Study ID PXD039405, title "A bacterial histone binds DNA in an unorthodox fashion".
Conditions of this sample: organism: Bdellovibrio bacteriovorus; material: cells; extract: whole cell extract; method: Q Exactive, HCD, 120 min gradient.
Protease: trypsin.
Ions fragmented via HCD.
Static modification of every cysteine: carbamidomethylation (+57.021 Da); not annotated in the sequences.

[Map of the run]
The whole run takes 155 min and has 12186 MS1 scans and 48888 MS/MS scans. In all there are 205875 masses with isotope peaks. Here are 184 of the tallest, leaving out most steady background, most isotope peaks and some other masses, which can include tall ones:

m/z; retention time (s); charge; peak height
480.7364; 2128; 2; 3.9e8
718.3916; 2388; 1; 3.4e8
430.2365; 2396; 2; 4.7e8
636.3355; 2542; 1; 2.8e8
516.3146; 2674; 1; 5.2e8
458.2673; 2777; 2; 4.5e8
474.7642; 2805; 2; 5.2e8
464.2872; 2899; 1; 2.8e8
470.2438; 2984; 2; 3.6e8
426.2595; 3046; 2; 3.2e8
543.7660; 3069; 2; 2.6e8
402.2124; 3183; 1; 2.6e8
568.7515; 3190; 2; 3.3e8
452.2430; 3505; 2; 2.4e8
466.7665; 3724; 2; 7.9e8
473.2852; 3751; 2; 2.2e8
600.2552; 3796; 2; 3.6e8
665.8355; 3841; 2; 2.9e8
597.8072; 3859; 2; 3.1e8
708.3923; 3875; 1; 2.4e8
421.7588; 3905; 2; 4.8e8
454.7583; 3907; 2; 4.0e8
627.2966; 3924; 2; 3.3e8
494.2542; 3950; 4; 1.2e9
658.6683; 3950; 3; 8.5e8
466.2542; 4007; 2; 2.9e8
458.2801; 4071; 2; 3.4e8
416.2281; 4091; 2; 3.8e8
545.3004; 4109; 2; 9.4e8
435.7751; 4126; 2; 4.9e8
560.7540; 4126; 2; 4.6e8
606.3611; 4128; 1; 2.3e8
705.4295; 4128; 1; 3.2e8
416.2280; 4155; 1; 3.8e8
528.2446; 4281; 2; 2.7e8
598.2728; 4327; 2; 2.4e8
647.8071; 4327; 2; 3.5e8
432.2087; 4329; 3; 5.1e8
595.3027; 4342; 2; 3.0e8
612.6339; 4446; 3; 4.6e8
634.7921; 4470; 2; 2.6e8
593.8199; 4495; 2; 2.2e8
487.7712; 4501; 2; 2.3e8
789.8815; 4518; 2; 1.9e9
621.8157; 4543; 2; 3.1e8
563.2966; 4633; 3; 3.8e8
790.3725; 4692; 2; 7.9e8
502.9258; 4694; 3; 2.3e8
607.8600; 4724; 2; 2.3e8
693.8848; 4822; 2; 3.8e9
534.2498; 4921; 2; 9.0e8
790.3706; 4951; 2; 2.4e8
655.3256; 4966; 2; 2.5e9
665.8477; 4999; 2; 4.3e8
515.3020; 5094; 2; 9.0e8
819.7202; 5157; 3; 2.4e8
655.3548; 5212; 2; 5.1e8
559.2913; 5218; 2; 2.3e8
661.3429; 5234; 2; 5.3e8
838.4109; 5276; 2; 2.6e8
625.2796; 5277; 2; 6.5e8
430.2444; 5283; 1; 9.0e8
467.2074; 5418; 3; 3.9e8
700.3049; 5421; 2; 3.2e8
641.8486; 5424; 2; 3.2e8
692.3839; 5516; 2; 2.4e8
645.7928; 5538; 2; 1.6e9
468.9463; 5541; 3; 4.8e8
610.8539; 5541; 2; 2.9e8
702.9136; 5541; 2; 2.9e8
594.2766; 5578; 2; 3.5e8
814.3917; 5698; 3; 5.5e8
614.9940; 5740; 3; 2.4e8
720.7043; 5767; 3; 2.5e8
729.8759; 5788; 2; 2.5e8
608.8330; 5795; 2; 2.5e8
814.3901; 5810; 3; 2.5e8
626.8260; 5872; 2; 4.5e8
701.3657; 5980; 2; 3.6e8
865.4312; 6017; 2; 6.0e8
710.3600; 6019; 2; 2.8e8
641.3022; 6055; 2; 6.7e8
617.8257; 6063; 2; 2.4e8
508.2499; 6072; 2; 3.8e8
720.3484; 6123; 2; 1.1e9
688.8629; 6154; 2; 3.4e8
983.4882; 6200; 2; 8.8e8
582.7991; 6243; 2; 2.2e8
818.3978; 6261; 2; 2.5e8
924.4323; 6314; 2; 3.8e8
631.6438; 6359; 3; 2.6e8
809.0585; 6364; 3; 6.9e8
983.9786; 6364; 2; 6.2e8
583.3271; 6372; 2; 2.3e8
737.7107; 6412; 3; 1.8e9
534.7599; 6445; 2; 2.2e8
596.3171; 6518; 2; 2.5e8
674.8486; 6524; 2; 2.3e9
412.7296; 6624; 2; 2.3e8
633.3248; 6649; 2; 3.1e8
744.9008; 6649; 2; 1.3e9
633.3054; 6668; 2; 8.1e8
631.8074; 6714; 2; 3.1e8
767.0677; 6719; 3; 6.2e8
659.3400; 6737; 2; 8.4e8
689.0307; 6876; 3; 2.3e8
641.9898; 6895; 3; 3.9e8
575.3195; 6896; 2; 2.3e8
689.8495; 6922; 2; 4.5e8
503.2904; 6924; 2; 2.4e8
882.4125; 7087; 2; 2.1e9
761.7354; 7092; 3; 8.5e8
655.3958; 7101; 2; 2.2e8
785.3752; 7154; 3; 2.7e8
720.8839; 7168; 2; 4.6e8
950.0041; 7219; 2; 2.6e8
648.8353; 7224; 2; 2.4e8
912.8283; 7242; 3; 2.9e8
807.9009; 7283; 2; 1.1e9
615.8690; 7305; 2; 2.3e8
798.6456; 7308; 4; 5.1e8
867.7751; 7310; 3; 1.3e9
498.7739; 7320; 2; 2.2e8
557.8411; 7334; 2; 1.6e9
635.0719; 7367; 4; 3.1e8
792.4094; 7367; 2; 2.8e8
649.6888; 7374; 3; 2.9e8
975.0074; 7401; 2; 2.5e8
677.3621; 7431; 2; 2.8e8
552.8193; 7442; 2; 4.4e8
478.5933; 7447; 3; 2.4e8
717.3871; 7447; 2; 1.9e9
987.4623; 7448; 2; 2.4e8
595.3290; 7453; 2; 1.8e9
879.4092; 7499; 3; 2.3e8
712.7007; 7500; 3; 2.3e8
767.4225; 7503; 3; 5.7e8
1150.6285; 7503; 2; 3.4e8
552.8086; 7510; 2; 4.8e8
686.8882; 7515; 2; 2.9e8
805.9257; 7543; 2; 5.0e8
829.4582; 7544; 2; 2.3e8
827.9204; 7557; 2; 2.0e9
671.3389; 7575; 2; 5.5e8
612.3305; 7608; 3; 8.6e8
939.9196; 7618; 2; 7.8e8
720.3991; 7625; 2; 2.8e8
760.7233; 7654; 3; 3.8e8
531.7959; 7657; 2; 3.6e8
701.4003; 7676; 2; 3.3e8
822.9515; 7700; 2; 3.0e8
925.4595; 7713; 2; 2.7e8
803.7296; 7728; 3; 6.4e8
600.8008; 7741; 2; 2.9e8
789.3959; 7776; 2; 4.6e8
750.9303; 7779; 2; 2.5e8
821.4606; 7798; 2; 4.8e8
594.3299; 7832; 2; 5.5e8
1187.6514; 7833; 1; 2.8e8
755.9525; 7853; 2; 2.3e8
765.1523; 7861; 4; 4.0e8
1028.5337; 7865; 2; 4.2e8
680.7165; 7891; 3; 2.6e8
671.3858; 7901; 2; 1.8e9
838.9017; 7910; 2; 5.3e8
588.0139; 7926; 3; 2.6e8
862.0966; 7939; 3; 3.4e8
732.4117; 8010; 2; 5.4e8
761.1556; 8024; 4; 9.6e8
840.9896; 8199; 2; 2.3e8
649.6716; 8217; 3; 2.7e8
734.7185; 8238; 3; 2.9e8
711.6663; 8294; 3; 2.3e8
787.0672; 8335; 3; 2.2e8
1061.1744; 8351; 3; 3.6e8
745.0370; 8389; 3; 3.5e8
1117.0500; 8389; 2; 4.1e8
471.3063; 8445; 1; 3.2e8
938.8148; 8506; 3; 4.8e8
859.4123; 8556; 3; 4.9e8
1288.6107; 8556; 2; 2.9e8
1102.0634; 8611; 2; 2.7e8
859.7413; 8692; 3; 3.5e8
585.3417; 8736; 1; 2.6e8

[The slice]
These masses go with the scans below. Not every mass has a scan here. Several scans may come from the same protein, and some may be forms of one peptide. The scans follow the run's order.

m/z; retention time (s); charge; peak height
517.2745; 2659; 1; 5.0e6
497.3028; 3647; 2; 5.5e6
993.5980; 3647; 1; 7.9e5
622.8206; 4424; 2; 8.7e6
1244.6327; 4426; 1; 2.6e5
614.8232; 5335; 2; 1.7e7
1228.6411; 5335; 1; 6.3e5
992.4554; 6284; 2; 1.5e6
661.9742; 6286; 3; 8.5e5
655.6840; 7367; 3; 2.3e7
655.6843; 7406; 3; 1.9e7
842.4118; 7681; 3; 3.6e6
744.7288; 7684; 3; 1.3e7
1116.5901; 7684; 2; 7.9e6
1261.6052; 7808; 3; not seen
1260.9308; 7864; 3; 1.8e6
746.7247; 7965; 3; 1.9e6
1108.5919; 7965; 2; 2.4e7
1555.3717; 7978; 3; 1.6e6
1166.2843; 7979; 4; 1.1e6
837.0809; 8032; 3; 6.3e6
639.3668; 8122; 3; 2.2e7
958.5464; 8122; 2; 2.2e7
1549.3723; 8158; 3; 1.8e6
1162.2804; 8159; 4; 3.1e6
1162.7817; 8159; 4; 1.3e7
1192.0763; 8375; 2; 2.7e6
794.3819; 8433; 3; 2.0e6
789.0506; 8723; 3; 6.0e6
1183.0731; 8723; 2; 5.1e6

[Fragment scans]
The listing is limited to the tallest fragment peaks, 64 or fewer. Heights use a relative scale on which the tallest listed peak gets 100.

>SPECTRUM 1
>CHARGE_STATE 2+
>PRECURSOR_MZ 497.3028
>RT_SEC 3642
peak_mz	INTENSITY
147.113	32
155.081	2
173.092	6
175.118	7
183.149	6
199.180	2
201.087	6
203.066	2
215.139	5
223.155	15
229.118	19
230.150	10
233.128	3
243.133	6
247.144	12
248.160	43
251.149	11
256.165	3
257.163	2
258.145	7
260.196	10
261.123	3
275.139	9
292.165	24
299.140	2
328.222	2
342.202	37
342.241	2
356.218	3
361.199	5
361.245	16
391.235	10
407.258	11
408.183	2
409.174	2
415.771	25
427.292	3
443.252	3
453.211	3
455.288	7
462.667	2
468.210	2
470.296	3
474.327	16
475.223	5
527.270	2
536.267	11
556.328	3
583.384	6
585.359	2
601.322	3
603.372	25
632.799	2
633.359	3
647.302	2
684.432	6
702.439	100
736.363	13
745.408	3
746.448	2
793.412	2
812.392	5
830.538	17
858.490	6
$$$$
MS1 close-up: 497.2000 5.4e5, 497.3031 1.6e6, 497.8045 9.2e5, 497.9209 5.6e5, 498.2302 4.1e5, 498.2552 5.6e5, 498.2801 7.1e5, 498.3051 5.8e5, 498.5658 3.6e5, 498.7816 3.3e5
Annotated peaks:
147.113	y1
215.139	internal IT
229.118	internal VE
230.150	y2-H2O
243.133	internal EL
248.160	y2
275.139	b2-NH3
292.165	b2
328.222	internal LIT
342.202	internal VEL
356.218	internal ELI
361.245	y3
391.235	b3
407.258	y7-NH3²⁺
415.771	y7²⁺
455.288	internal VELI
470.296	internal KVEL
474.327	y4
585.359	y5-H2O
603.372	y5
633.359	b5
684.432	y6-H2O
702.439	y6
746.448	b6
830.538	y7
Candidate sequences:
1. YKVELITK	0.99

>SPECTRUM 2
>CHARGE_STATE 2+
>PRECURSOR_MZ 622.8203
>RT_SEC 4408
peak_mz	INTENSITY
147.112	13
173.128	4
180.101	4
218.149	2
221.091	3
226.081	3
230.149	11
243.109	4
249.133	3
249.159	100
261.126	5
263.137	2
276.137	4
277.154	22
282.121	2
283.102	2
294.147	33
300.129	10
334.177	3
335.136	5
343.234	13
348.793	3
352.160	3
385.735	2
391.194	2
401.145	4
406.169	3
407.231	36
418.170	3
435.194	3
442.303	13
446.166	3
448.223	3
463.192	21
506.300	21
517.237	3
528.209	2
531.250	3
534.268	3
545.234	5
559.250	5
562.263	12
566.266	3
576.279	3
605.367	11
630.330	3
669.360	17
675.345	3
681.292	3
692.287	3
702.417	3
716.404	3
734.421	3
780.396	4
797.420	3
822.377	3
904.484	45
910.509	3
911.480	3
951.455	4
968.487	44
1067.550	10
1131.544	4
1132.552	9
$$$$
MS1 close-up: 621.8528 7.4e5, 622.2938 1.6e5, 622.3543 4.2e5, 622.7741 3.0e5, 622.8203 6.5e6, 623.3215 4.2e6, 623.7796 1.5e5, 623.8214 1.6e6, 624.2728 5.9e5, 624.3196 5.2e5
Annotated peaks:
147.112	y1
221.091	internal YG
230.149	y2-CH4SO
243.109	internal NQ
249.159	a2
261.126	internal IM[+15.9949]
263.137	internal YV
276.137	y2-H2O
277.154	b2
294.147	y2
300.129	internal GNQ
334.177	b3
335.136	internal YGN
343.234	y3-CH4SO
391.194	internal QYV
406.169	internal NQY
407.231	y3
442.303	y4-CH4SO
448.223	b4
463.192	internal YGNQ
506.300	y4
559.250	b5-NH3
576.279	b5
605.367	y5-CH4SO
669.360	y5
780.396	y6-NH3
797.420	y6
904.484	y8-CH4SO
951.455	y8-NH3
968.487	y8
1067.550	y9-CH4SO
1131.544	y9
Candidate sequences:
1. LYGNQYVIM[+15.9949]K	0.99

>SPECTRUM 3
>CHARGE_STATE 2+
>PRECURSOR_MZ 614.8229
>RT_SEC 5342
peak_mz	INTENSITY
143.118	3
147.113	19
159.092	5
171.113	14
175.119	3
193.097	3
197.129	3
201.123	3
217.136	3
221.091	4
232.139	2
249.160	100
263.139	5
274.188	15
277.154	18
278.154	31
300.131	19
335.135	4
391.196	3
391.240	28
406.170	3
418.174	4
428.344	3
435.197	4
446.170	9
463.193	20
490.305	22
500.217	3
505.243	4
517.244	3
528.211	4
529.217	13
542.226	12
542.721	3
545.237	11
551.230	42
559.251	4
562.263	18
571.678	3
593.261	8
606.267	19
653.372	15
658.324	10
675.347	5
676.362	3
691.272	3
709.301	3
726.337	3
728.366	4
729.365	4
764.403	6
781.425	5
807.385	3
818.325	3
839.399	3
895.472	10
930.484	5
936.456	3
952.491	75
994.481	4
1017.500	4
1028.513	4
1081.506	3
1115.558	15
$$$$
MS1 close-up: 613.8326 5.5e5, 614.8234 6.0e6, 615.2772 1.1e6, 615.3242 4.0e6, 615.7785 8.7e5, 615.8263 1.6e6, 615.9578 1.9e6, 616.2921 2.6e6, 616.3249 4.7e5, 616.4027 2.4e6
Against scan 2, the neutral mass is about 15.99 Da lighter. Shared peaks include that scan's b2 and y1. Shifted by that mass: that scan's y2 to 278.154, y3 to 391.240, y4 to 490.305, y5 to 653.372, y6 to 781.425.
Annotated peaks:
147.113	y1
193.097	internal YG-CO
221.091	internal YG
249.160	a2
263.139	internal YV
277.154	b2
278.154	y2
300.131	internal GNQ
335.135	internal YGN
391.196	internal QYV
391.240	y3
406.170	internal NQY
463.193	internal YGNQ
490.305	y4
505.243	internal NQYV
559.251	b5-NH3
653.372	y5
764.403	y6-NH3
781.425	y6
895.472	y7
952.491	y8
1115.558	y9
Candidate sequences:
1. LYGNQYVIMK	0.99

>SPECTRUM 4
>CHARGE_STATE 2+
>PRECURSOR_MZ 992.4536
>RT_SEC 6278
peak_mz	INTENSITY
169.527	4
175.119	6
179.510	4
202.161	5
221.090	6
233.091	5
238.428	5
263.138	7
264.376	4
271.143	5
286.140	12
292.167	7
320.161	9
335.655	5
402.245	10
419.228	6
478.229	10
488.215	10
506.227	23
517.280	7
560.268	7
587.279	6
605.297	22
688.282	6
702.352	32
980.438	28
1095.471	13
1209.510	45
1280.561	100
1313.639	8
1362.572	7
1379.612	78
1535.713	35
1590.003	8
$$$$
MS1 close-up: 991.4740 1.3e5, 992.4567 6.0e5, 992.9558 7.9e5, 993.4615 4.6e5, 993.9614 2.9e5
Annotated peaks:
175.119	y1
221.090	internal YG
263.138	internal VY
286.140	b3
320.161	internal VYG
402.245	y3
419.228	internal VYGV
478.229	a5
488.215	b5-H2O
506.227	b5
517.280	y4
587.279	b6-H2O
605.297	b6
702.352	y6
980.438	y8
1095.471	y9
1209.510	y10
1280.561	y11
1362.572	y12-NH3
1379.612	y12
1535.713	y14
Candidate sequences:
1. ADVYGVVANDYDANDINR	0.99

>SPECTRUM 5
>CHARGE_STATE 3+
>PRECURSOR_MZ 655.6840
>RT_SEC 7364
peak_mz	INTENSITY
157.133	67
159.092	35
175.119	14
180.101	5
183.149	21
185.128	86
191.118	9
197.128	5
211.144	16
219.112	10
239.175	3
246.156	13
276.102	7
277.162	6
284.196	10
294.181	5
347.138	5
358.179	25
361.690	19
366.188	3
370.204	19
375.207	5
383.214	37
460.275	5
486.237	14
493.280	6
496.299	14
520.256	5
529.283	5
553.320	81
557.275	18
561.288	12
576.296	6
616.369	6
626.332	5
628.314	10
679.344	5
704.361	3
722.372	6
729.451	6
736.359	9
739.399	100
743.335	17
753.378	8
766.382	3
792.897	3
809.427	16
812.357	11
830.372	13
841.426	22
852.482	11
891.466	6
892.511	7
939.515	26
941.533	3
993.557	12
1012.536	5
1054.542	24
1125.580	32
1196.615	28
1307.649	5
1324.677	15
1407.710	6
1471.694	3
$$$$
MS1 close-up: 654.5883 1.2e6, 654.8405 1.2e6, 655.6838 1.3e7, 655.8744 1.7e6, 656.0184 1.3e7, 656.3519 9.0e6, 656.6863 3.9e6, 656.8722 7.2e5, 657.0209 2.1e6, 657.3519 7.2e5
Annotated peaks:
157.133	a2
159.092	W immonium
175.119	y1
183.149	internal PL-CO
185.128	b2
197.128	internal VP
211.144	internal PL
246.156	y2
276.102	internal M[+15.9949]Q
277.162	y5²⁺
284.196	b3
347.138	internal M[+15.9949]QA
358.179	internal PLM[+15.9949]
361.690	y6-NH3²⁺
366.188	y3-NH3
370.204	y6²⁺
383.214	y3
486.237	internal PLM[+15.9949]Q
496.299	y4
553.320	y5
557.275	internal PLM[+15.9949]QA
561.288	y15³⁺
628.314	internal PLM[+15.9949]QAA
704.361	y13-CH4SO²⁺
722.372	y6-NH3
736.359	y13²⁺
739.399	y6
792.897	y14²⁺
809.427	y15-CH4SO²⁺
841.426	y15²⁺
852.482	y7
939.515	y8
1054.542	y9
1125.580	y10
1196.615	y11
1307.649	y12-NH3
1324.677	y12
1407.710	y13-CH4SO
Candidate sequences:
1. AIVPLM[+15.9949]QAADSIWGIHAR	0.99
Apparently also in the isolation window: AFVTYLGVIAEK, charge 2, m/z 655.87; its peaks: b2 219.112, y4 460.275, y6 616.369, y7 729.451, y8 892.511, y9 993.557

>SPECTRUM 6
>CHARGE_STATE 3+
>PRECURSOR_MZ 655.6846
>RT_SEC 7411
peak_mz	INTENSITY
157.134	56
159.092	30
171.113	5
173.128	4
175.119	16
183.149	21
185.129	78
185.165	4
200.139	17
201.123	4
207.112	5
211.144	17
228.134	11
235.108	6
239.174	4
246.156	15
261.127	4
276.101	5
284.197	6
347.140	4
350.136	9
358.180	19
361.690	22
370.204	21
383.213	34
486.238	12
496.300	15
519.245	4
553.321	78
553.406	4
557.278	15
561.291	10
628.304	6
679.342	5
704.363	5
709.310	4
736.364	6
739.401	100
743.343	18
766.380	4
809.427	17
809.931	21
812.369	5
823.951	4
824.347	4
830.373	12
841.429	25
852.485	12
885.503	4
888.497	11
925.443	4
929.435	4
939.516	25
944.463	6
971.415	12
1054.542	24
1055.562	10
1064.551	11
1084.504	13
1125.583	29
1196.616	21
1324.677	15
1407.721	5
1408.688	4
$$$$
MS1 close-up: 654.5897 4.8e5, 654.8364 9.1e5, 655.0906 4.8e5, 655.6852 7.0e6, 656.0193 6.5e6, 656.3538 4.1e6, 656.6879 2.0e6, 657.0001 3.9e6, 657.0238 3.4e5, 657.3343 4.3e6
Same precursor as scan 5. Recurring here: that scan's y8, y9, y10, y11, y12, y13²⁺, y15²⁺ and y15³⁺.
Annotated peaks:
157.134	a2
159.092	W immonium
171.113	internal GI
173.128	internal SI-CO
175.119	y1
183.149	internal PL-CO
185.129	b2
201.123	internal SI
211.144	internal PL
246.156	y2
261.127	internal LM[+15.9949]
276.101	internal M[+15.9949]Q
284.197	b3
347.140	internal M[+15.9949]QA
358.180	internal PLM[+15.9949]
361.690	y6-NH3²⁺
370.204	y6²⁺
383.213	y3
486.238	internal PLM[+15.9949]Q
496.300	y4
553.321	y5
557.278	internal PLM[+15.9949]QA
561.291	y15³⁺
704.363	y13-CH4SO²⁺
736.364	y13²⁺
739.401	y6
809.427	y15-CH4SO²⁺
809.931	y15-CH4SO²⁺+i
841.429	y15²⁺
852.485	y7
939.516	y8
1054.542	y9
1125.583	y10
1196.616	y11
1324.677	y12
1407.721	y13-CH4SO
Candidate sequences:
1. AIVPLM[+15.9949]QAADSIWGIHAR	0.99

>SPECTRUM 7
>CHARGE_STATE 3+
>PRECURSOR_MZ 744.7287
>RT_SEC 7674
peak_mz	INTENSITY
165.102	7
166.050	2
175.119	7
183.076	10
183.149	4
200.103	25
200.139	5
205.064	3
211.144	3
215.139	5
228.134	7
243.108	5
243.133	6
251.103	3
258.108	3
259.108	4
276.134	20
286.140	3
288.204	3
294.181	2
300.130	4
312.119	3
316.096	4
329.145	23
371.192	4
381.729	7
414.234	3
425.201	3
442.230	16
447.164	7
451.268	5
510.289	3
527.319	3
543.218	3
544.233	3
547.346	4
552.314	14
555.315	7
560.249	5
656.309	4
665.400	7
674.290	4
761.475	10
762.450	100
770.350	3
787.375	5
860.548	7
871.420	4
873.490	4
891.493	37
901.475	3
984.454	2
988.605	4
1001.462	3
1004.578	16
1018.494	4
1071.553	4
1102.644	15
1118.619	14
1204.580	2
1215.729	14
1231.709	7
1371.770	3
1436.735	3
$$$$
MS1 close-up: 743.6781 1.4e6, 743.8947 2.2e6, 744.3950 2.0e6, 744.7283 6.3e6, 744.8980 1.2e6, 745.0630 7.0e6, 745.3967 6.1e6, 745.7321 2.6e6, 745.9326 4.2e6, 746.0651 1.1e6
Annotated peaks:
175.119	y1
183.076	b2-NH3
183.149	internal PL-CO
200.103	b2
200.139	internal IN-CO
205.064	internal GM[+15.9949]
211.144	internal PL
215.139	internal LT
228.134	internal IN
243.108	internal NQ
243.133	internal EL
258.108	internal QE
288.204	y2
300.130	internal NQG
312.119	b3-NH3
329.145	b3
371.192	internal QEL
381.729	y6²⁺
414.234	a4
425.201	b4-NH3
442.230	b4
447.164	internal NQGM[+15.9949]
451.268	y3
527.319	a5
552.314	y4
555.315	b5
665.400	y5
762.450	y6
873.490	y7-H2O
891.493	y7
984.454	b9-NH3
1004.578	y8
1118.619	y9
1231.709	y10
1371.770	y12-CH4SO
Candidate sequences:
1. AQELINQGM[+15.9949]LNIEPLTYIR	0.99

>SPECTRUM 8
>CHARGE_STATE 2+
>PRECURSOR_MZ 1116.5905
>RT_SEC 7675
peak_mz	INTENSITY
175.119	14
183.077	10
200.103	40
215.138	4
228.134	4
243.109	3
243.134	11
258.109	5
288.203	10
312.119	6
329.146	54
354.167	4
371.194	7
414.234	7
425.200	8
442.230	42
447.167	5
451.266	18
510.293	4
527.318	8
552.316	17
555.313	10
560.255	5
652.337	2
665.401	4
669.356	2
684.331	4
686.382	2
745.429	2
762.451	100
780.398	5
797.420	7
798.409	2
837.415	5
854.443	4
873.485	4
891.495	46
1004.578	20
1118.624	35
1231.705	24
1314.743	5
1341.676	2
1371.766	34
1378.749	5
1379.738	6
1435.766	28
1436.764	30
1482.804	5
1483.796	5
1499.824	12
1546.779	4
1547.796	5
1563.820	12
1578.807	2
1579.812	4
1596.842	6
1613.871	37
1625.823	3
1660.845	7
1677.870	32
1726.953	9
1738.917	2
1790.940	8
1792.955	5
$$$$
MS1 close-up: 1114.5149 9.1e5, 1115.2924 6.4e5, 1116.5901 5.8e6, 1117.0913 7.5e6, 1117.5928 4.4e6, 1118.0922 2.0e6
The same neutral mass as scan 7, at another charge and at about the same time. Recurring here: that scan's y3, y4, y5, y6, y7, y8, y9 and y10.
Annotated peaks:
175.119	y1
183.077	b2-NH3
200.103	b2
215.138	internal LT
228.134	internal IN
243.109	internal NQ
243.134	internal EL
258.109	internal QE
288.203	y2
312.119	b3-NH3
329.146	b3
371.194	internal QEL
414.234	a4
425.200	b4-NH3
442.230	b4
447.167	internal NQGM[+15.9949]
451.266	y3
527.318	a5
552.316	y4
555.313	b5
652.337	b6-NH3
665.401	y5
669.356	b6
745.429	y6-NH3
762.451	y6
780.398	b7-NH3
797.420	b7
837.415	b8-NH3
854.443	b8
873.485	y7-H2O
891.495	y7
1004.578	y8
1118.624	y9
1231.705	y10
1314.743	y11-CH4SO
1341.676	b12
1371.766	y12-CH4SO
1378.749	y11
1435.766	y12
1436.764	y12+i
1499.824	y13-CH4SO
1546.779	y13-NH3
1547.796	y13-NH3+i
1563.820	y13
1613.871	y14-CH4SO
1660.845	y14-NH3
1677.870	y14
1726.953	y15-CH4SO
1790.940	y15
Candidate sequences:
1. AQELINQGM[+15.9949]LNIEPLTYIR	0.99

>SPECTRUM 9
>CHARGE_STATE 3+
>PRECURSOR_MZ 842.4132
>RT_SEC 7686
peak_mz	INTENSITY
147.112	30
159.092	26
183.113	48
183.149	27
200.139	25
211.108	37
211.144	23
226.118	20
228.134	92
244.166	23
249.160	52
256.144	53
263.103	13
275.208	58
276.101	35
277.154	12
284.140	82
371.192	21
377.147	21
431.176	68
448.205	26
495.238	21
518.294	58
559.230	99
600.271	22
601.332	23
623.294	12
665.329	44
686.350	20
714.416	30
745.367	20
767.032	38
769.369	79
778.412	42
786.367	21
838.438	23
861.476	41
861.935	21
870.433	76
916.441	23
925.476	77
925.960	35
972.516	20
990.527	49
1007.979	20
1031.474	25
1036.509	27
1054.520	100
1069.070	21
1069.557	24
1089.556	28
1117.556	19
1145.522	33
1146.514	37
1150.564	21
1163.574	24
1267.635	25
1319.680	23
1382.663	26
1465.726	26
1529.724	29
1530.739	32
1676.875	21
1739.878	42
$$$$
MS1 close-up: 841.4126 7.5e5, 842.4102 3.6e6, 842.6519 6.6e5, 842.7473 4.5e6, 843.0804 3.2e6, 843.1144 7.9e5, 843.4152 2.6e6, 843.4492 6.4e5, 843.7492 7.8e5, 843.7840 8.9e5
Annotated peaks:
147.112	y1
159.092	W immonium
200.139	a2
211.108	b2-NH3
228.134	b2
275.208	y2
276.101	internal M[+15.9949]GA
377.147	internal FDN
431.176	internal PWM[+15.9949]
518.294	y5
559.230	internal PWM[+15.9949]Q
601.332	y6-CH4SO
665.329	y6
686.350	internal PIFDNV
714.416	y7-CH4SO
769.369	internal PWM[+15.9949]QPI
778.412	y7
786.367	b6
838.438	y15-CH4SO²⁺
861.476	y8-CH4SO
861.935	y15-NH3²⁺
870.433	y15²⁺
925.476	y8
925.960	y16-NH3²⁺
990.527	y9-CH4SO
1007.979	y17²⁺
1036.509	y9-H2O
1054.520	y9
1267.635	y11
1382.663	y12
1465.726	y13-CH4SO
1529.724	y13
1530.739	y13+i
1739.878	y15
Candidate sequences:
1. LNPWM[+15.9949]QPIFDNVEFLM[+15.9949]GADKK	0.99

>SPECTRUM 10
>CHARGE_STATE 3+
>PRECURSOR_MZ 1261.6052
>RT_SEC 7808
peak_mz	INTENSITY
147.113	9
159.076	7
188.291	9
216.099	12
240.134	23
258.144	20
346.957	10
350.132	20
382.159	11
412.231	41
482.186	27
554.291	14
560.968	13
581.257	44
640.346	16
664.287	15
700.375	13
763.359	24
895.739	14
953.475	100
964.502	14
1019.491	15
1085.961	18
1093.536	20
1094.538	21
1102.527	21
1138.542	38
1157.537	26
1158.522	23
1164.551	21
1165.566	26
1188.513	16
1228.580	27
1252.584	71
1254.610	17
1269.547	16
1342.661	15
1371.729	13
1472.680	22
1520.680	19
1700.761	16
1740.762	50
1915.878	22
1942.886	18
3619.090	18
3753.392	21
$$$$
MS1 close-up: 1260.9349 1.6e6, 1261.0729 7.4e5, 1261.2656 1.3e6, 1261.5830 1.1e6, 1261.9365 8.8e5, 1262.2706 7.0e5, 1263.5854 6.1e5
Annotated peaks:
147.113	y1
216.099	internal ASG
240.134	b3-H2O
258.144	b3
412.231	y3
554.291	b7-H2O
640.346	y5
700.375	b8
953.475	y8
1093.536	y10-CH4SO
1094.538	y10-CH4SO+i
1157.537	y10
1228.580	y11
1472.680	y13
1915.878	y17
Candidate sequences:
1. GSLASGVQIDNSETMVYINTDLMLAGM[+15.9949]PSELDHQK picked at isotope +2	0.85
2. none of these	0.15

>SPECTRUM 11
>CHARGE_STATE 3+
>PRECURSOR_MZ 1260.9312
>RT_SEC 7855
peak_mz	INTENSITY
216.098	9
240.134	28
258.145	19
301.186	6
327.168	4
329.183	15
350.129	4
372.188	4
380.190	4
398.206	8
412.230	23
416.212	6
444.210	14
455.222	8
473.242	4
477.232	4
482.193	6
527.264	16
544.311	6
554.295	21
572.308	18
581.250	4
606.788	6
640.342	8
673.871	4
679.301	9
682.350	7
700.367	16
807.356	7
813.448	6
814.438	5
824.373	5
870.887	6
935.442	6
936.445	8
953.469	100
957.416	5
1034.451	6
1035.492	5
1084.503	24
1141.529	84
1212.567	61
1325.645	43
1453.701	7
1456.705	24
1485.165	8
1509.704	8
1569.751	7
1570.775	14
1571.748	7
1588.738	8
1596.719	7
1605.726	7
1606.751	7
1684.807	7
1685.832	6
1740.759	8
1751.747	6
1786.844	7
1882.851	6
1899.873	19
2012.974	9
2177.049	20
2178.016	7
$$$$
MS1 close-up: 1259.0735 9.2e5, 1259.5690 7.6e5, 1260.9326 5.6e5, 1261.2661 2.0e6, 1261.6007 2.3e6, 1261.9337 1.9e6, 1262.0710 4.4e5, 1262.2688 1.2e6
Annotated peaks:
216.098	internal NT
240.134	b3-H2O
258.145	b3
301.186	a4
329.183	b4
372.188	internal SGVQ
398.206	b5-H2O
412.230	y3
416.212	b5
444.210	internal INTD
455.222	b6-H2O
473.242	b6
477.232	y8²⁺
527.264	y4
544.311	a7
554.295	b7-H2O
572.308	b7
606.788	y11²⁺
640.342	y5
679.301	internal PSELDH
682.350	b8-H2O
700.367	b8
813.448	b9
935.442	y8-H2O
936.445	y8-NH3
953.469	y8
1084.503	y9
1141.529	y10
1212.567	y11
1325.645	y12
1456.705	y13
1569.751	y14
1588.738	b16-NH3
1596.719	y28-NH3²⁺
1605.726	b16
1684.807	y15
1751.747	b17-NH3
1882.851	y17-NH3
1899.873	y17
2012.974	y18
Candidate sequences:
1. GSLASGVQIDNSETM[+15.9949]VYINTDLMLAGMPSELDHQK	0.99

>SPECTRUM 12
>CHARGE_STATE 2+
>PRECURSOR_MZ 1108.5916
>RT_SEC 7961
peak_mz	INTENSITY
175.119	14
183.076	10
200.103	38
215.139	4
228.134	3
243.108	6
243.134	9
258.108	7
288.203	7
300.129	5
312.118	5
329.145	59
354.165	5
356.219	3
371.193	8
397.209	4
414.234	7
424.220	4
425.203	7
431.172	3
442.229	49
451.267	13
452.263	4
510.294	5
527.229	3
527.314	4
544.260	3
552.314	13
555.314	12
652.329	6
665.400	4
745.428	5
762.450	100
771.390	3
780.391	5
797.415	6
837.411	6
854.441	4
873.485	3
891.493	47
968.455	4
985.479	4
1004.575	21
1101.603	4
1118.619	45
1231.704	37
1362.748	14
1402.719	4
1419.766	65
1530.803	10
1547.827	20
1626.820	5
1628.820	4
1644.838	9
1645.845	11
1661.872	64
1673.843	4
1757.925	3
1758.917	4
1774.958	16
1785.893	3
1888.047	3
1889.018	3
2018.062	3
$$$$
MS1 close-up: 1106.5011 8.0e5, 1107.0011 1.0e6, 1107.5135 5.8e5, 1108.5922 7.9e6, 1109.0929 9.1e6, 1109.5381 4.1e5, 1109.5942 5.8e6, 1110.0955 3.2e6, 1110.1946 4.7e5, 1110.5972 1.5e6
Relative to scan 7, the neutral mass is about 16.00 Da lighter. Shared peaks include that scan's y3, y4, y5, y6, y7, y8, y9 and y10.
Annotated peaks:
175.119	y1
183.076	b2-NH3
200.103	b2
215.139	internal LT
228.134	internal IN
243.108	internal NQ
243.134	internal EL
258.108	internal QE
288.203	y2
300.129	internal NQG
312.118	b3-NH3
329.145	b3
356.219	internal ELI
371.193	internal QEL
414.234	a4
424.220	b4-H2O
425.203	b4-NH3
431.172	internal NQGM
442.229	b4
451.267	y3
552.314	y4
555.314	b5
652.329	b6-NH3
665.400	y5
745.428	y6-NH3
762.450	y6
780.391	b7-NH3
797.415	b7
837.411	b8-NH3
854.441	b8
873.485	y7-H2O
891.493	y7
968.455	b9-NH3
985.479	b9
1004.575	y8
1101.603	y9-NH3
1118.619	y9
1231.704	y10
1362.748	y11
1419.766	y12
1530.803	y13-NH3
1547.827	y13
1644.838	y14-NH3
1645.845	y14-NH3+i
1661.872	y14
1757.925	y15-NH3
1758.917	y15-NH3+i
1774.958	y15
1888.047	y16
Candidate sequences:
1. AQELINQGMLNIEPLTYIR	0.99

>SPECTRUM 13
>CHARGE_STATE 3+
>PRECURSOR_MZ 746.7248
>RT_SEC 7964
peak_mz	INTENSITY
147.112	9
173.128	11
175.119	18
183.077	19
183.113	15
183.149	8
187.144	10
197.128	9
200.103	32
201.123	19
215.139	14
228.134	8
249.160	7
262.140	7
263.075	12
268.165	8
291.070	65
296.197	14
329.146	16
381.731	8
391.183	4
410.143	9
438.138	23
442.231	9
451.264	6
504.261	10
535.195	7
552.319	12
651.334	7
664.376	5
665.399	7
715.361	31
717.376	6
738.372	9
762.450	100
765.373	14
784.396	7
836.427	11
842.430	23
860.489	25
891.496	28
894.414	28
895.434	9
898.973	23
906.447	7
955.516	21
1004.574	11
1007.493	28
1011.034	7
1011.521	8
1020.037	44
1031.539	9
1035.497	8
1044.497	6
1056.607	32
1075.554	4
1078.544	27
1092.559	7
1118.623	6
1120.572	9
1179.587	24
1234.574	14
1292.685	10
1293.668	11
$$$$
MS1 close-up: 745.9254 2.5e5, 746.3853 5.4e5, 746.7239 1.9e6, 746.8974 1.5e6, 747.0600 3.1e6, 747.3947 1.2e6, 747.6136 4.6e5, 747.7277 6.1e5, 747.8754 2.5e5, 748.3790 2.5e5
Annotated peaks: none made
Candidate sequences: none found

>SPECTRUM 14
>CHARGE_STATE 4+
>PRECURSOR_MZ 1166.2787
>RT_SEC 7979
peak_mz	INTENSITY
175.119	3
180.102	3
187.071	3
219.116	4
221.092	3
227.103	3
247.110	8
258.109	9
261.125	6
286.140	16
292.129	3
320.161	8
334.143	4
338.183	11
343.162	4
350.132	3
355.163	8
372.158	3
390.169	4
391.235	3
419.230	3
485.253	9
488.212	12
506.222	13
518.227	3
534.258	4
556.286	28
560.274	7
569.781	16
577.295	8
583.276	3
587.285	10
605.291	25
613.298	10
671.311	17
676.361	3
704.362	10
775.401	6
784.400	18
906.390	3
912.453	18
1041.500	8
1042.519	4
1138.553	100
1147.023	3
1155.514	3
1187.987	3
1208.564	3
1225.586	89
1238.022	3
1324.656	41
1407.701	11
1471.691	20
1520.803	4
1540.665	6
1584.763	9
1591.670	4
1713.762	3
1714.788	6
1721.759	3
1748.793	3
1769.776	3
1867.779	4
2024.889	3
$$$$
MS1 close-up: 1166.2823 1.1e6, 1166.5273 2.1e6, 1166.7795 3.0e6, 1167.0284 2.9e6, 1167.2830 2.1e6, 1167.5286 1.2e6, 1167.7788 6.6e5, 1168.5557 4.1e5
Relative to scan 4, this peptide measures about 2678.19 Da heavier. Shared peaks include that scan's b3, b5, b6 and y1.
Annotated peaks:
175.119	y1
187.071	b2
219.116	internal M[+15.9949]V-CO
221.092	internal YG
227.103	internal PE
247.110	internal M[+15.9949]V
258.109	internal QE
261.125	internal IM[+15.9949]
286.140	b3
292.129	internal YQ
320.161	internal VYG
334.143	internal M[+15.9949]VS
338.183	y2
343.162	internal NDI
350.132	internal YDA
355.163	internal PEQ
372.158	internal EIM[+15.9949]-H2O
390.169	internal EIM[+15.9949]
419.230	internal VYGV
485.253	y3
488.212	b5-H2O
506.222	b5
518.227	internal QEIM[+15.9949]
534.258	internal YQEI
556.286	y4
569.781	y9²⁺
577.295	a6
583.276	internal PEQID
587.285	b6-H2O
605.291	b6
613.298	y10²⁺
671.311	y5
704.362	b7
775.401	b8
784.400	y6
912.453	y7
1041.500	y8
1138.553	y9
1208.564	y10-NH3
1225.586	y10
1324.656	y11
1471.691	y12
1584.763	y13
Candidate sequences:
1. ADVYGVVANDYDANDINRDDLYEGYQEIM[+15.9949]VSPEQIDAFYR	0.90

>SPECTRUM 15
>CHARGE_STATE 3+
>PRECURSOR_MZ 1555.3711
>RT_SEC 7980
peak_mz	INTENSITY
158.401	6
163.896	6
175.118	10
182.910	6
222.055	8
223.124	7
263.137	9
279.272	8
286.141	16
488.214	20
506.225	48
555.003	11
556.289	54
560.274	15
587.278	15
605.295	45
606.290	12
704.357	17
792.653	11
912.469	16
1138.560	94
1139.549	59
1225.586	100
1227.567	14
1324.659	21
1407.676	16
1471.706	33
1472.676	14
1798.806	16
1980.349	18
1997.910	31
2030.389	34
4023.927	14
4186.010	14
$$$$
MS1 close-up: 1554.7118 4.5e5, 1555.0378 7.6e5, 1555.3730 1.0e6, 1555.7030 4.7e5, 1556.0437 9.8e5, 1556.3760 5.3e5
Annotated peaks:
175.118	y1
263.137	internal VY
286.141	b3
488.214	b5-H2O
506.225	b5
556.289	y4
587.278	b6-H2O
605.295	b6
704.357	b7
912.469	y7
1138.560	y9
1225.586	y10
1227.567	b22-H2O²⁺
1324.659	y11
1471.706	y12
Candidate sequences:
1. ADVYGVVANDYDANDINRDDLYEGYQEIM[+15.9949]VSPEQIDAFYR picked at isotope +2	0.50
2. ADVYGVVAN[+0.9840]DYDANDINRDDLYEGYQEIM[+15.9949]VSPEQIDAFYR picked at isotope +1	0.15
3. ADVYGVVANDYDANDIN[+0.9840]RDDLYEGYQEIM[+15.9949]VSPEQIDAFYR picked at isotope +1	0.10
4. ADVYGVVANDYDAN[+0.9840]DINRDDLYEGYQEIM[+15.9949]VSPEQIDAFYR picked at isotope +1	0.10
5. none of these	0.15
A deamidated peptide is hard to tell from a heavier isotope of the unmodified one.

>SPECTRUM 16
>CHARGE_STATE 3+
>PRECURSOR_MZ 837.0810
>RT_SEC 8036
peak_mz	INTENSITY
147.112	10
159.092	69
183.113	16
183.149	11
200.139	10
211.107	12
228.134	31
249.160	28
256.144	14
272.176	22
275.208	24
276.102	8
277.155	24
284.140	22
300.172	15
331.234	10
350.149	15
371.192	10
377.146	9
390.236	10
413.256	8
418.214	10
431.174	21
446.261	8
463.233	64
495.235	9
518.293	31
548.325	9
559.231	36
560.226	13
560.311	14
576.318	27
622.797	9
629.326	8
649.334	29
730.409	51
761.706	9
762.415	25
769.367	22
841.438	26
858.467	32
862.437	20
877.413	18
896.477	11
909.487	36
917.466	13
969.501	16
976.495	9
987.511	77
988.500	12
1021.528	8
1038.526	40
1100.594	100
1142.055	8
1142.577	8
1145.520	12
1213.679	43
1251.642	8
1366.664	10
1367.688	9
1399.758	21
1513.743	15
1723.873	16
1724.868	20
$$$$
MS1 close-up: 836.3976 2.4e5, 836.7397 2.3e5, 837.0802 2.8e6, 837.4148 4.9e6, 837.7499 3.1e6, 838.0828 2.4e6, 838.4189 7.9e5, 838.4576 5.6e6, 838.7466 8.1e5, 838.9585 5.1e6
Compared with scan 9, the neutral mass is about 16.00 Da lighter. Recurring here: scan 9's b2, y1, y2 and y5. Moved by the same mass: that scan's y6 to 649.334, y7 to 762.415, y8 to 909.487, y9 to 1038.526, y11 to 1251.642.
Annotated peaks:
147.112	y1
159.092	W immonium
200.139	a2
211.107	b2-NH3
228.134	b2
275.208	y2
377.146	internal FDN
390.236	y3
431.174	internal PWM[+15.9949]
518.293	y5
559.231	internal PWM[+15.9949]Q
649.334	y6
762.415	y7
769.367	internal PWM[+15.9949]QPI
862.437	y15²⁺
909.487	y8
917.466	y16-H2O²⁺
1038.526	y9
1251.642	y11
1366.664	y12
1513.743	y13
1723.873	y15
1724.868	y15+i
Candidate sequences:
1. LNPWM[+15.9949]QPIFDNVEFLMGADKK	0.99

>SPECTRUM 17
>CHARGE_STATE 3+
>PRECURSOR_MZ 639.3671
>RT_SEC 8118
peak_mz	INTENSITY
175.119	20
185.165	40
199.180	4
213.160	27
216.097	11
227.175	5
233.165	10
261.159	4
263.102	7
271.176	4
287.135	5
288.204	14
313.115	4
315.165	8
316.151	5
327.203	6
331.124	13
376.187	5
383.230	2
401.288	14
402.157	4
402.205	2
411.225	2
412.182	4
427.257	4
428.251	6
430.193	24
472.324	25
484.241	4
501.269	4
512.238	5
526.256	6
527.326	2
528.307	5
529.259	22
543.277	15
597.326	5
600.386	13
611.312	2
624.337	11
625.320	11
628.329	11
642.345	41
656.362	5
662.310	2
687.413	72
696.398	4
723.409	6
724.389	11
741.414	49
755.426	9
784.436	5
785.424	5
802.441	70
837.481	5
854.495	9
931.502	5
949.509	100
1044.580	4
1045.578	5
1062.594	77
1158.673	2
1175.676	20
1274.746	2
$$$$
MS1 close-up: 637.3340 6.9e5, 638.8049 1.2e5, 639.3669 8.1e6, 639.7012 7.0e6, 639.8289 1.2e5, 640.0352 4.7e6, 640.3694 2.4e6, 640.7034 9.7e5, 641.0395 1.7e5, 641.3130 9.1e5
Annotated peaks:
175.119	y1
185.165	a2
199.180	internal IL-CO
213.160	b2
216.097	internal TN
227.175	internal IL
233.165	internal LF-CO
261.159	internal LF
263.102	internal FD
271.176	y2-NH3
287.135	internal SQA
288.204	y2
313.115	internal DTN-H2O
315.165	internal TNV
316.151	internal VDT
327.203	internal NVI
331.124	internal DTN
376.187	internal LFD
401.288	y3
427.257	b4
428.251	internal TNVI
430.193	internal VDTN
472.324	y4
528.307	b5
600.386	y5
624.337	b6-H2O
625.320	b6-NH3
642.345	b6
687.413	y6
723.409	b7-H2O
724.389	b7-NH3
741.414	b7
784.436	y7-H2O
802.441	y7
854.495	b8
931.502	y8-H2O
949.509	y8
1044.580	y9-H2O
1045.578	y9-H2O+i
1062.594	y9
1175.676	y10
1274.746	y11
Candidate sequences:
1. IVVDTNVILFDSQAILR	0.99

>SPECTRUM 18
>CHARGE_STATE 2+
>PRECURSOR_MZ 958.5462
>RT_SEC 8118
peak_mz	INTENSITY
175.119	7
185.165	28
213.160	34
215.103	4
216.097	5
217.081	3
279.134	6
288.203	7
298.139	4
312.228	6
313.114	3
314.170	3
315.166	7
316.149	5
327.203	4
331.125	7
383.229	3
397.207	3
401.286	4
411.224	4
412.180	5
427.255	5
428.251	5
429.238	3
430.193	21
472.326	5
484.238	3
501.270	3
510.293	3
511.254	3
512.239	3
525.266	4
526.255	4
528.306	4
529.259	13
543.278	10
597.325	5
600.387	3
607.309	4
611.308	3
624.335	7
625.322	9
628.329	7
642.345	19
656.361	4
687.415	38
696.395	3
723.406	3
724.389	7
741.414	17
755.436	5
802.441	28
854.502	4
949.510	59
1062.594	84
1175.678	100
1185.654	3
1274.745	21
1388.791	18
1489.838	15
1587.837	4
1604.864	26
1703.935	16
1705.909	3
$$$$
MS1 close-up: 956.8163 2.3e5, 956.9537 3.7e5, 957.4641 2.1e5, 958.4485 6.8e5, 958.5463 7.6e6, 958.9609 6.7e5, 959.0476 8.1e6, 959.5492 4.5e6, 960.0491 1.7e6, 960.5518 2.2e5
Same neutral mass as scan 17, at another charge and at about the same time. The peaks in common include scan 17's y4, y5, y6, y7, y8, y9, y10 and y11.
Annotated peaks:
175.119	y1
185.165	a2
213.160	b2
215.103	internal VD
216.097	internal TN
217.081	internal DT
288.203	y2
298.139	internal VDT-H2O
312.228	b3
313.114	internal DTN-H2O
314.170	internal VVD
315.166	internal TNV
316.149	internal VDT
327.203	internal NVI
331.125	internal DTN
401.286	y3
427.255	b4
428.251	internal TNVI
430.193	internal VDTN
472.326	y4
510.293	b5-H2O
528.306	b5
600.387	y5
624.335	b6-H2O
625.322	b6-NH3
642.345	b6
687.415	y6
723.406	b7-H2O
724.389	b7-NH3
741.414	b7
802.441	y7
854.502	b8
949.510	y8
1062.594	y9
1175.678	y10
1274.745	y11
1388.791	y12
1489.838	y13
1587.837	y14-NH3
1604.864	y14
1703.935	y15
Candidate sequences:
1. IVVDTNVILFDSQAILR	0.99

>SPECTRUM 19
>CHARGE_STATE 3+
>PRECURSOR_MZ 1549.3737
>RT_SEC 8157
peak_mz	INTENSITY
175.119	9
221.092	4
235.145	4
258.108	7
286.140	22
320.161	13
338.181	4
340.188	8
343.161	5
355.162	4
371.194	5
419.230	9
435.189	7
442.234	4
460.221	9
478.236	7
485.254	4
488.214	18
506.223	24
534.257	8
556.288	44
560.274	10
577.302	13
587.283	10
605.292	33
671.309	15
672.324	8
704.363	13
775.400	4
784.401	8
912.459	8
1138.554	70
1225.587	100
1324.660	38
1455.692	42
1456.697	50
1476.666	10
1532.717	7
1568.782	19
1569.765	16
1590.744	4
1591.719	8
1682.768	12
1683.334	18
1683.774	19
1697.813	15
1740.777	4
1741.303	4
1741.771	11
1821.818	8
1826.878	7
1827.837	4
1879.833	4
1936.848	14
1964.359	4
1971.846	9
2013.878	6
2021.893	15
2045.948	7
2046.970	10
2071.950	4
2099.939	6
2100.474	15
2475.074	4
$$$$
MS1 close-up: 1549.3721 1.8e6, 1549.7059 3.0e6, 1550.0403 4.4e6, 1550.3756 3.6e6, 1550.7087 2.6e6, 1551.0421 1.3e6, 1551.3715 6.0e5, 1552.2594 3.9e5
Relative to scan 14, the neutral mass is about 15.99 Da lighter. Recurring here: that scan's y3, y4, y5, y6, y7, y9, y10 and y11. Moved by the same mass: scan 14's y12 to 1455.692, y13 to 1568.782.
Annotated peaks:
175.119	y1
221.092	internal YG
258.108	internal QE
286.140	b3
320.161	internal VYG
338.181	y2
343.161	internal NDI
355.162	internal PEQ
371.194	internal QEI
419.230	internal VYGV
435.189	internal DVYG
485.254	y3
488.214	b5-H2O
506.223	b5
534.257	internal YQEI
556.288	y4
587.283	b6-H2O
605.292	b6
671.309	y5
704.363	b7
775.400	b8
784.401	y6
912.459	y7
1138.554	y9
1225.587	y10
1324.660	y11
1455.692	y12
1456.697	y12+i
1532.717	y25²⁺
1568.782	y13
1682.768	y28²⁺
1697.813	y14
1821.818	y30²⁺
1971.846	y33²⁺
2045.948	y17
Candidate sequences:
1. ADVYGVVANDYDANDINRDDLYEGYQEIMVSPEQIDAFYR	0.98

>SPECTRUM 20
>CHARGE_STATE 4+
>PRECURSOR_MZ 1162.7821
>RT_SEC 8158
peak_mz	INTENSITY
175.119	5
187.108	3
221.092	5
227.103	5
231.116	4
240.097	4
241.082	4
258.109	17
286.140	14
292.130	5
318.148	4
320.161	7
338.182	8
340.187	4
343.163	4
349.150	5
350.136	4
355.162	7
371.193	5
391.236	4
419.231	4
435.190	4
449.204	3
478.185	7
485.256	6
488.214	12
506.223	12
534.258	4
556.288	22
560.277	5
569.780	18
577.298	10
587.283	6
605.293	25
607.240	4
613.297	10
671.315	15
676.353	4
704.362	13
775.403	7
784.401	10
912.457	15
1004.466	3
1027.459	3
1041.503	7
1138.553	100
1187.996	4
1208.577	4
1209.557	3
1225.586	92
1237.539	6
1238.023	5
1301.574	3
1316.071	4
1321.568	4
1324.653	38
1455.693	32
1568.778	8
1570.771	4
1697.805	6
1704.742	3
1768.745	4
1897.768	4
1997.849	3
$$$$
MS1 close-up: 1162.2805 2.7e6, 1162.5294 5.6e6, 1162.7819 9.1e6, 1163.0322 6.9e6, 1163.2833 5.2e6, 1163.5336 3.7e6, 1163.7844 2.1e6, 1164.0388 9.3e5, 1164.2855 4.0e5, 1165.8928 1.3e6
Annotated peaks:
175.119	y1
187.108	internal VS
221.092	internal YG
227.103	internal PE
231.116	internal MV
240.097	internal QE-H2O
258.109	internal QE
286.140	b3
292.130	internal YQ
318.148	internal MVS
320.161	internal VYG
338.182	y2
343.163	internal NDI
349.150	internal GYQ
350.136	internal YDA
355.162	internal PEQ
371.193	internal QEI
419.231	internal VYGV
435.190	internal DVYG
449.204	b4
488.214	b5-H2O
506.223	b5
534.258	internal YQEI
556.288	y4
569.780	y9²⁺
577.298	a6
587.283	b6-H2O
605.293	b6
613.297	y10²⁺
671.315	y5
704.362	b7
775.403	b8
784.401	y6
912.457	y7
1004.466	b10
1041.503	y8
1138.553	y9
1225.586	y10
1324.653	y11
1455.693	y12
1568.778	y13
Candidate sequences:
1. ADVYGVVANDYDANDINRDDLYEGYQEIMVSPEQIDAFYR picked at isotope +2	0.90

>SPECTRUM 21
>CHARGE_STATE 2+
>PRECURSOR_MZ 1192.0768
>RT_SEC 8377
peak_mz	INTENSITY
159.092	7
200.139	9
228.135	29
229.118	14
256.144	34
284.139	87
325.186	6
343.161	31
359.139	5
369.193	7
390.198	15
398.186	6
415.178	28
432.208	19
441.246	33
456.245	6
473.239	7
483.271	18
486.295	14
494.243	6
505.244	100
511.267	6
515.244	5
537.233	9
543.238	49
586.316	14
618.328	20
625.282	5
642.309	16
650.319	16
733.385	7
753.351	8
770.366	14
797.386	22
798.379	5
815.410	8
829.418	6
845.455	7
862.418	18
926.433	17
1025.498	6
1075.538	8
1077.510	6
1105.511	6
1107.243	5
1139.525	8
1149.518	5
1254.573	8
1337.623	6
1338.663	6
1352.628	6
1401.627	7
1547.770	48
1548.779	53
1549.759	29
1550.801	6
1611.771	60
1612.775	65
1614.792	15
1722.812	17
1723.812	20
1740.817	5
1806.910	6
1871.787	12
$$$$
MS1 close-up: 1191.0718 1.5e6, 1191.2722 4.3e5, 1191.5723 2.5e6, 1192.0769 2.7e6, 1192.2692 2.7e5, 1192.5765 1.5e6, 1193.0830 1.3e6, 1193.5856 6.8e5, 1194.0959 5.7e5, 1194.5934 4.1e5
Annotated peaks:
159.092	W immonium
200.139	a2
228.135	b2
325.186	b3
343.161	internal NVE
390.198	y4
398.186	internal NPW
415.178	internal PWM
473.239	y5-CH4SO
483.271	a4
494.243	b4-NH3
511.267	b4
537.233	y5
543.238	internal PWMQ
586.316	y6-CH4SO
625.282	b5-NH3
642.309	b5
650.319	y6
733.385	y7-CH4SO
770.366	b6
797.386	y7
926.433	y8
1025.498	y9
1075.538	y10-CH4SO
1077.510	y18²⁺
1254.573	y11
1401.627	y12
1547.770	y14-CH4SO
1548.779	y14-CH4SO+i
1611.771	y14
1612.775	y14+i
1722.812	y15-NH3
1723.812	y15-NH3+i
Candidate sequences:
1. LNPWMQPIFDNVEFLM[+15.9949]GADK picked at isotope +2	0.99

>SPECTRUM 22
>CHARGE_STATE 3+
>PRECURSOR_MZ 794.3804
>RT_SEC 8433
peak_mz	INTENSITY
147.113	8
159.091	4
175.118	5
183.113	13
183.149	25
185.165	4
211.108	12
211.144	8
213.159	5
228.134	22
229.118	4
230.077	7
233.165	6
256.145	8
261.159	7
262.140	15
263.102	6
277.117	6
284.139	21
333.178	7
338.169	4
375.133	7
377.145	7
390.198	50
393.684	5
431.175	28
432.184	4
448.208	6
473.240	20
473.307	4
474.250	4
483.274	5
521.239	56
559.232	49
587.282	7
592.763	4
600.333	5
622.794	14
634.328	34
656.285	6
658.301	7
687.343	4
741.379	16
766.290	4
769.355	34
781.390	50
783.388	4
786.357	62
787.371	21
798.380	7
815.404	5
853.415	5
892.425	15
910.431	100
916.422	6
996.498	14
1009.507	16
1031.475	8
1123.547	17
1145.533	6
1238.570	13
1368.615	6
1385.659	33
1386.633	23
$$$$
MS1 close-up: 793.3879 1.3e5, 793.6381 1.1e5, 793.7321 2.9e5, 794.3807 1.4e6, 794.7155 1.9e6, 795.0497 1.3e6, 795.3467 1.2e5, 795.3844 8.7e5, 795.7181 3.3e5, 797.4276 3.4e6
Compared with scan 16, the neutral mass is about 128.10 Da lighter. Shared peaks include scan 16's b2 and y1. Moved by the same mass: scan 16's y3 to 262.140 (y2 here), y5 to 390.198 (y4 here), y6 to 521.239 (y5 here), y7 to 634.328 (y6 here), y8 to 781.390 (y7 here).
Annotated peaks:
147.113	y1
159.091	W immonium
183.149	internal PI-CO
211.108	b2-NH3
211.144	internal PI
228.134	b2
229.118	internal VE
230.077	internal DN
233.165	internal IF-CO
256.145	internal PW-CO
261.159	internal IF
262.140	y2
263.102	internal FD
277.117	internal EF
284.139	internal PW
333.178	y3
375.133	internal MGAD
377.145	internal FDN
390.198	y4
431.175	internal PWM[+15.9949]
473.240	internal PIFD
521.239	y5
559.232	internal PWM[+15.9949]Q
587.282	internal PIFDN
634.328	y6
656.285	internal PWM[+15.9949]QP
658.301	b5
781.390	y7
786.357	b6
853.415	y15-H2O²⁺
892.425	y8-H2O
910.431	y8
996.498	b8
1009.507	y9
1123.547	y10
1238.570	y11
1368.615	y12-NH3
Candidate sequences:
1. LNPWM[+15.9949]QPIFDNVEFLMGADK	0.99

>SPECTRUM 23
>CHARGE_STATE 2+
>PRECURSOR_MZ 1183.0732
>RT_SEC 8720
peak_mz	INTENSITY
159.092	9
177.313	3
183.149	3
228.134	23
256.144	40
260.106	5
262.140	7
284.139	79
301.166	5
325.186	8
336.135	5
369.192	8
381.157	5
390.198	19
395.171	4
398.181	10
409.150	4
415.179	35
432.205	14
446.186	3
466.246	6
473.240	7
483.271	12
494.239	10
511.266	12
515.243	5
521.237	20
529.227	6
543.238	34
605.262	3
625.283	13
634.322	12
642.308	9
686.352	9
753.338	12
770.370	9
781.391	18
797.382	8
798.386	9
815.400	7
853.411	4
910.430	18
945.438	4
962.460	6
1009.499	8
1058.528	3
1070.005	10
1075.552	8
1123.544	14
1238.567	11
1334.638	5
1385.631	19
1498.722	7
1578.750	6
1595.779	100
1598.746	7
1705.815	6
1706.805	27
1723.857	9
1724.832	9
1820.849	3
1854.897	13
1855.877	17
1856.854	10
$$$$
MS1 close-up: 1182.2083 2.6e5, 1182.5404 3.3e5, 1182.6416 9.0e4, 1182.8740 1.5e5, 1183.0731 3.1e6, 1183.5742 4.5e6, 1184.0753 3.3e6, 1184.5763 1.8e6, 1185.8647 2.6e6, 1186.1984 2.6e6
Relative to scan 22, this peptide measures about 15.99 Da lighter. Recurring here: that scan's y4, y5, y6, y7, y8, y9, y10 and y11. Shifted by that mass: scan 22's b5 to 642.308, b6 to 770.370.
Annotated peaks:
159.092	W immonium
228.134	b2
256.144	internal PW-CO
260.106	internal MQ
262.140	y2
284.139	internal PW
325.186	b3
390.198	y4
398.181	internal NPW
415.179	internal PWM
446.186	internal WMQ
473.240	internal PIFD
483.271	a4
494.239	b4-NH3
511.266	b4
521.237	y5
543.238	internal PWMQ
625.283	b5-NH3
634.322	y6
642.308	b5
686.352	internal PIFDNV
753.338	b6-NH3
770.370	b6
781.391	y7
798.386	y14²⁺
853.411	y15-H2O²⁺
910.430	y8
1009.499	y9
1123.544	y10
1238.567	y11
1385.631	y12
1498.722	y13
1578.750	y14-NH3
1595.779	y14
1705.815	y15-H2O
1706.805	y15-NH3
Candidate sequences:
1. LNPWMQPIFDNVEFLMGADK	0.99

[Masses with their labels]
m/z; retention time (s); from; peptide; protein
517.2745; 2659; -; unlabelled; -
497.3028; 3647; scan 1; YKVELITK; phoH
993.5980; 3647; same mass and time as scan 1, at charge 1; YKVELITK; phoH
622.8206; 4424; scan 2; LYGNQYVIM[+15.9949]K; phoH
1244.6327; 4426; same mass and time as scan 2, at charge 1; LYGNQYVIM[+15.9949]K; phoH
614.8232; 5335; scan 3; LYGNQYVIMK; phoH
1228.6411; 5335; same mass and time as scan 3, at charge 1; LYGNQYVIMK; phoH
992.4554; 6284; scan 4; ADVYGVVANDYDANDINR; phoH
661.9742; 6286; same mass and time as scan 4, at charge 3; ADVYGVVANDYDANDINR; phoH
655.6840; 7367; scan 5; AIVPLM[+15.9949]QAADSIWGIHAR; phoH
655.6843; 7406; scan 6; AIVPLM[+15.9949]QAADSIWGIHAR; phoH
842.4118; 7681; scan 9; LNPWM[+15.9949]QPIFDNVEFLM[+15.9949]GADKK; phoH
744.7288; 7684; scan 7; AQELINQGM[+15.9949]LNIEPLTYIR; phoH
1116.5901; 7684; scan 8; AQELINQGM[+15.9949]LNIEPLTYIR; phoH
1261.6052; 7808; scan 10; GSLASGVQIDNSETMVYINTDLMLAGM[+15.9949]PSELDHQK picked at isotope +2; phoH
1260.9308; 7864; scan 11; GSLASGVQIDNSETM[+15.9949]VYINTDLMLAGMPSELDHQK; phoH
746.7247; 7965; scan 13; unlabelled; -
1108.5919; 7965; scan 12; AQELINQGMLNIEPLTYIR; phoH
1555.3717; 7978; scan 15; ADVYGVVANDYDANDINRDDLYEGYQEIM[+15.9949]VSPEQIDAFYR picked at isotope +2 (uncertain); phoH
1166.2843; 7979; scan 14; ADVYGVVANDYDANDINRDDLYEGYQEIM[+15.9949]VSPEQIDAFYR; phoH
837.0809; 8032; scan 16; LNPWM[+15.9949]QPIFDNVEFLMGADKK; phoH
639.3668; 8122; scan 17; IVVDTNVILFDSQAILR; phoH
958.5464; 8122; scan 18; IVVDTNVILFDSQAILR; phoH
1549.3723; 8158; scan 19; ADVYGVVANDYDANDINRDDLYEGYQEIMVSPEQIDAFYR; phoH
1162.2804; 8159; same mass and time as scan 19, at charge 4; ADVYGVVANDYDANDINRDDLYEGYQEIMVSPEQIDAFYR; phoH
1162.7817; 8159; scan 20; ADVYGVVANDYDANDINRDDLYEGYQEIMVSPEQIDAFYR picked at isotope +2; phoH
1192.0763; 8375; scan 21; LNPWMQPIFDNVEFLM[+15.9949]GADK picked at isotope +2; phoH
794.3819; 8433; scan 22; LNPWM[+15.9949]QPIFDNVEFLMGADK; phoH
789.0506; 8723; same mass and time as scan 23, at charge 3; LNPWMQPIFDNVEFLMGADK; phoH
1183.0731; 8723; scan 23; LNPWMQPIFDNVEFLMGADK; phoH

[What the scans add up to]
- Scans 1, 2, 3, 4, 5, 6, 7, 8, 9, 10, 11, 12, 14, 15, 16, 17, 18, 19, 20, 21, 22 and 23: 10 peptides of PhoH-like ATPase (phoH, Q6MPT0). These scans cover residues 18-34, 78-112, 131-138, 146-185, 195-204, 223-240, 314-334 and 339-357 of its 447 residues.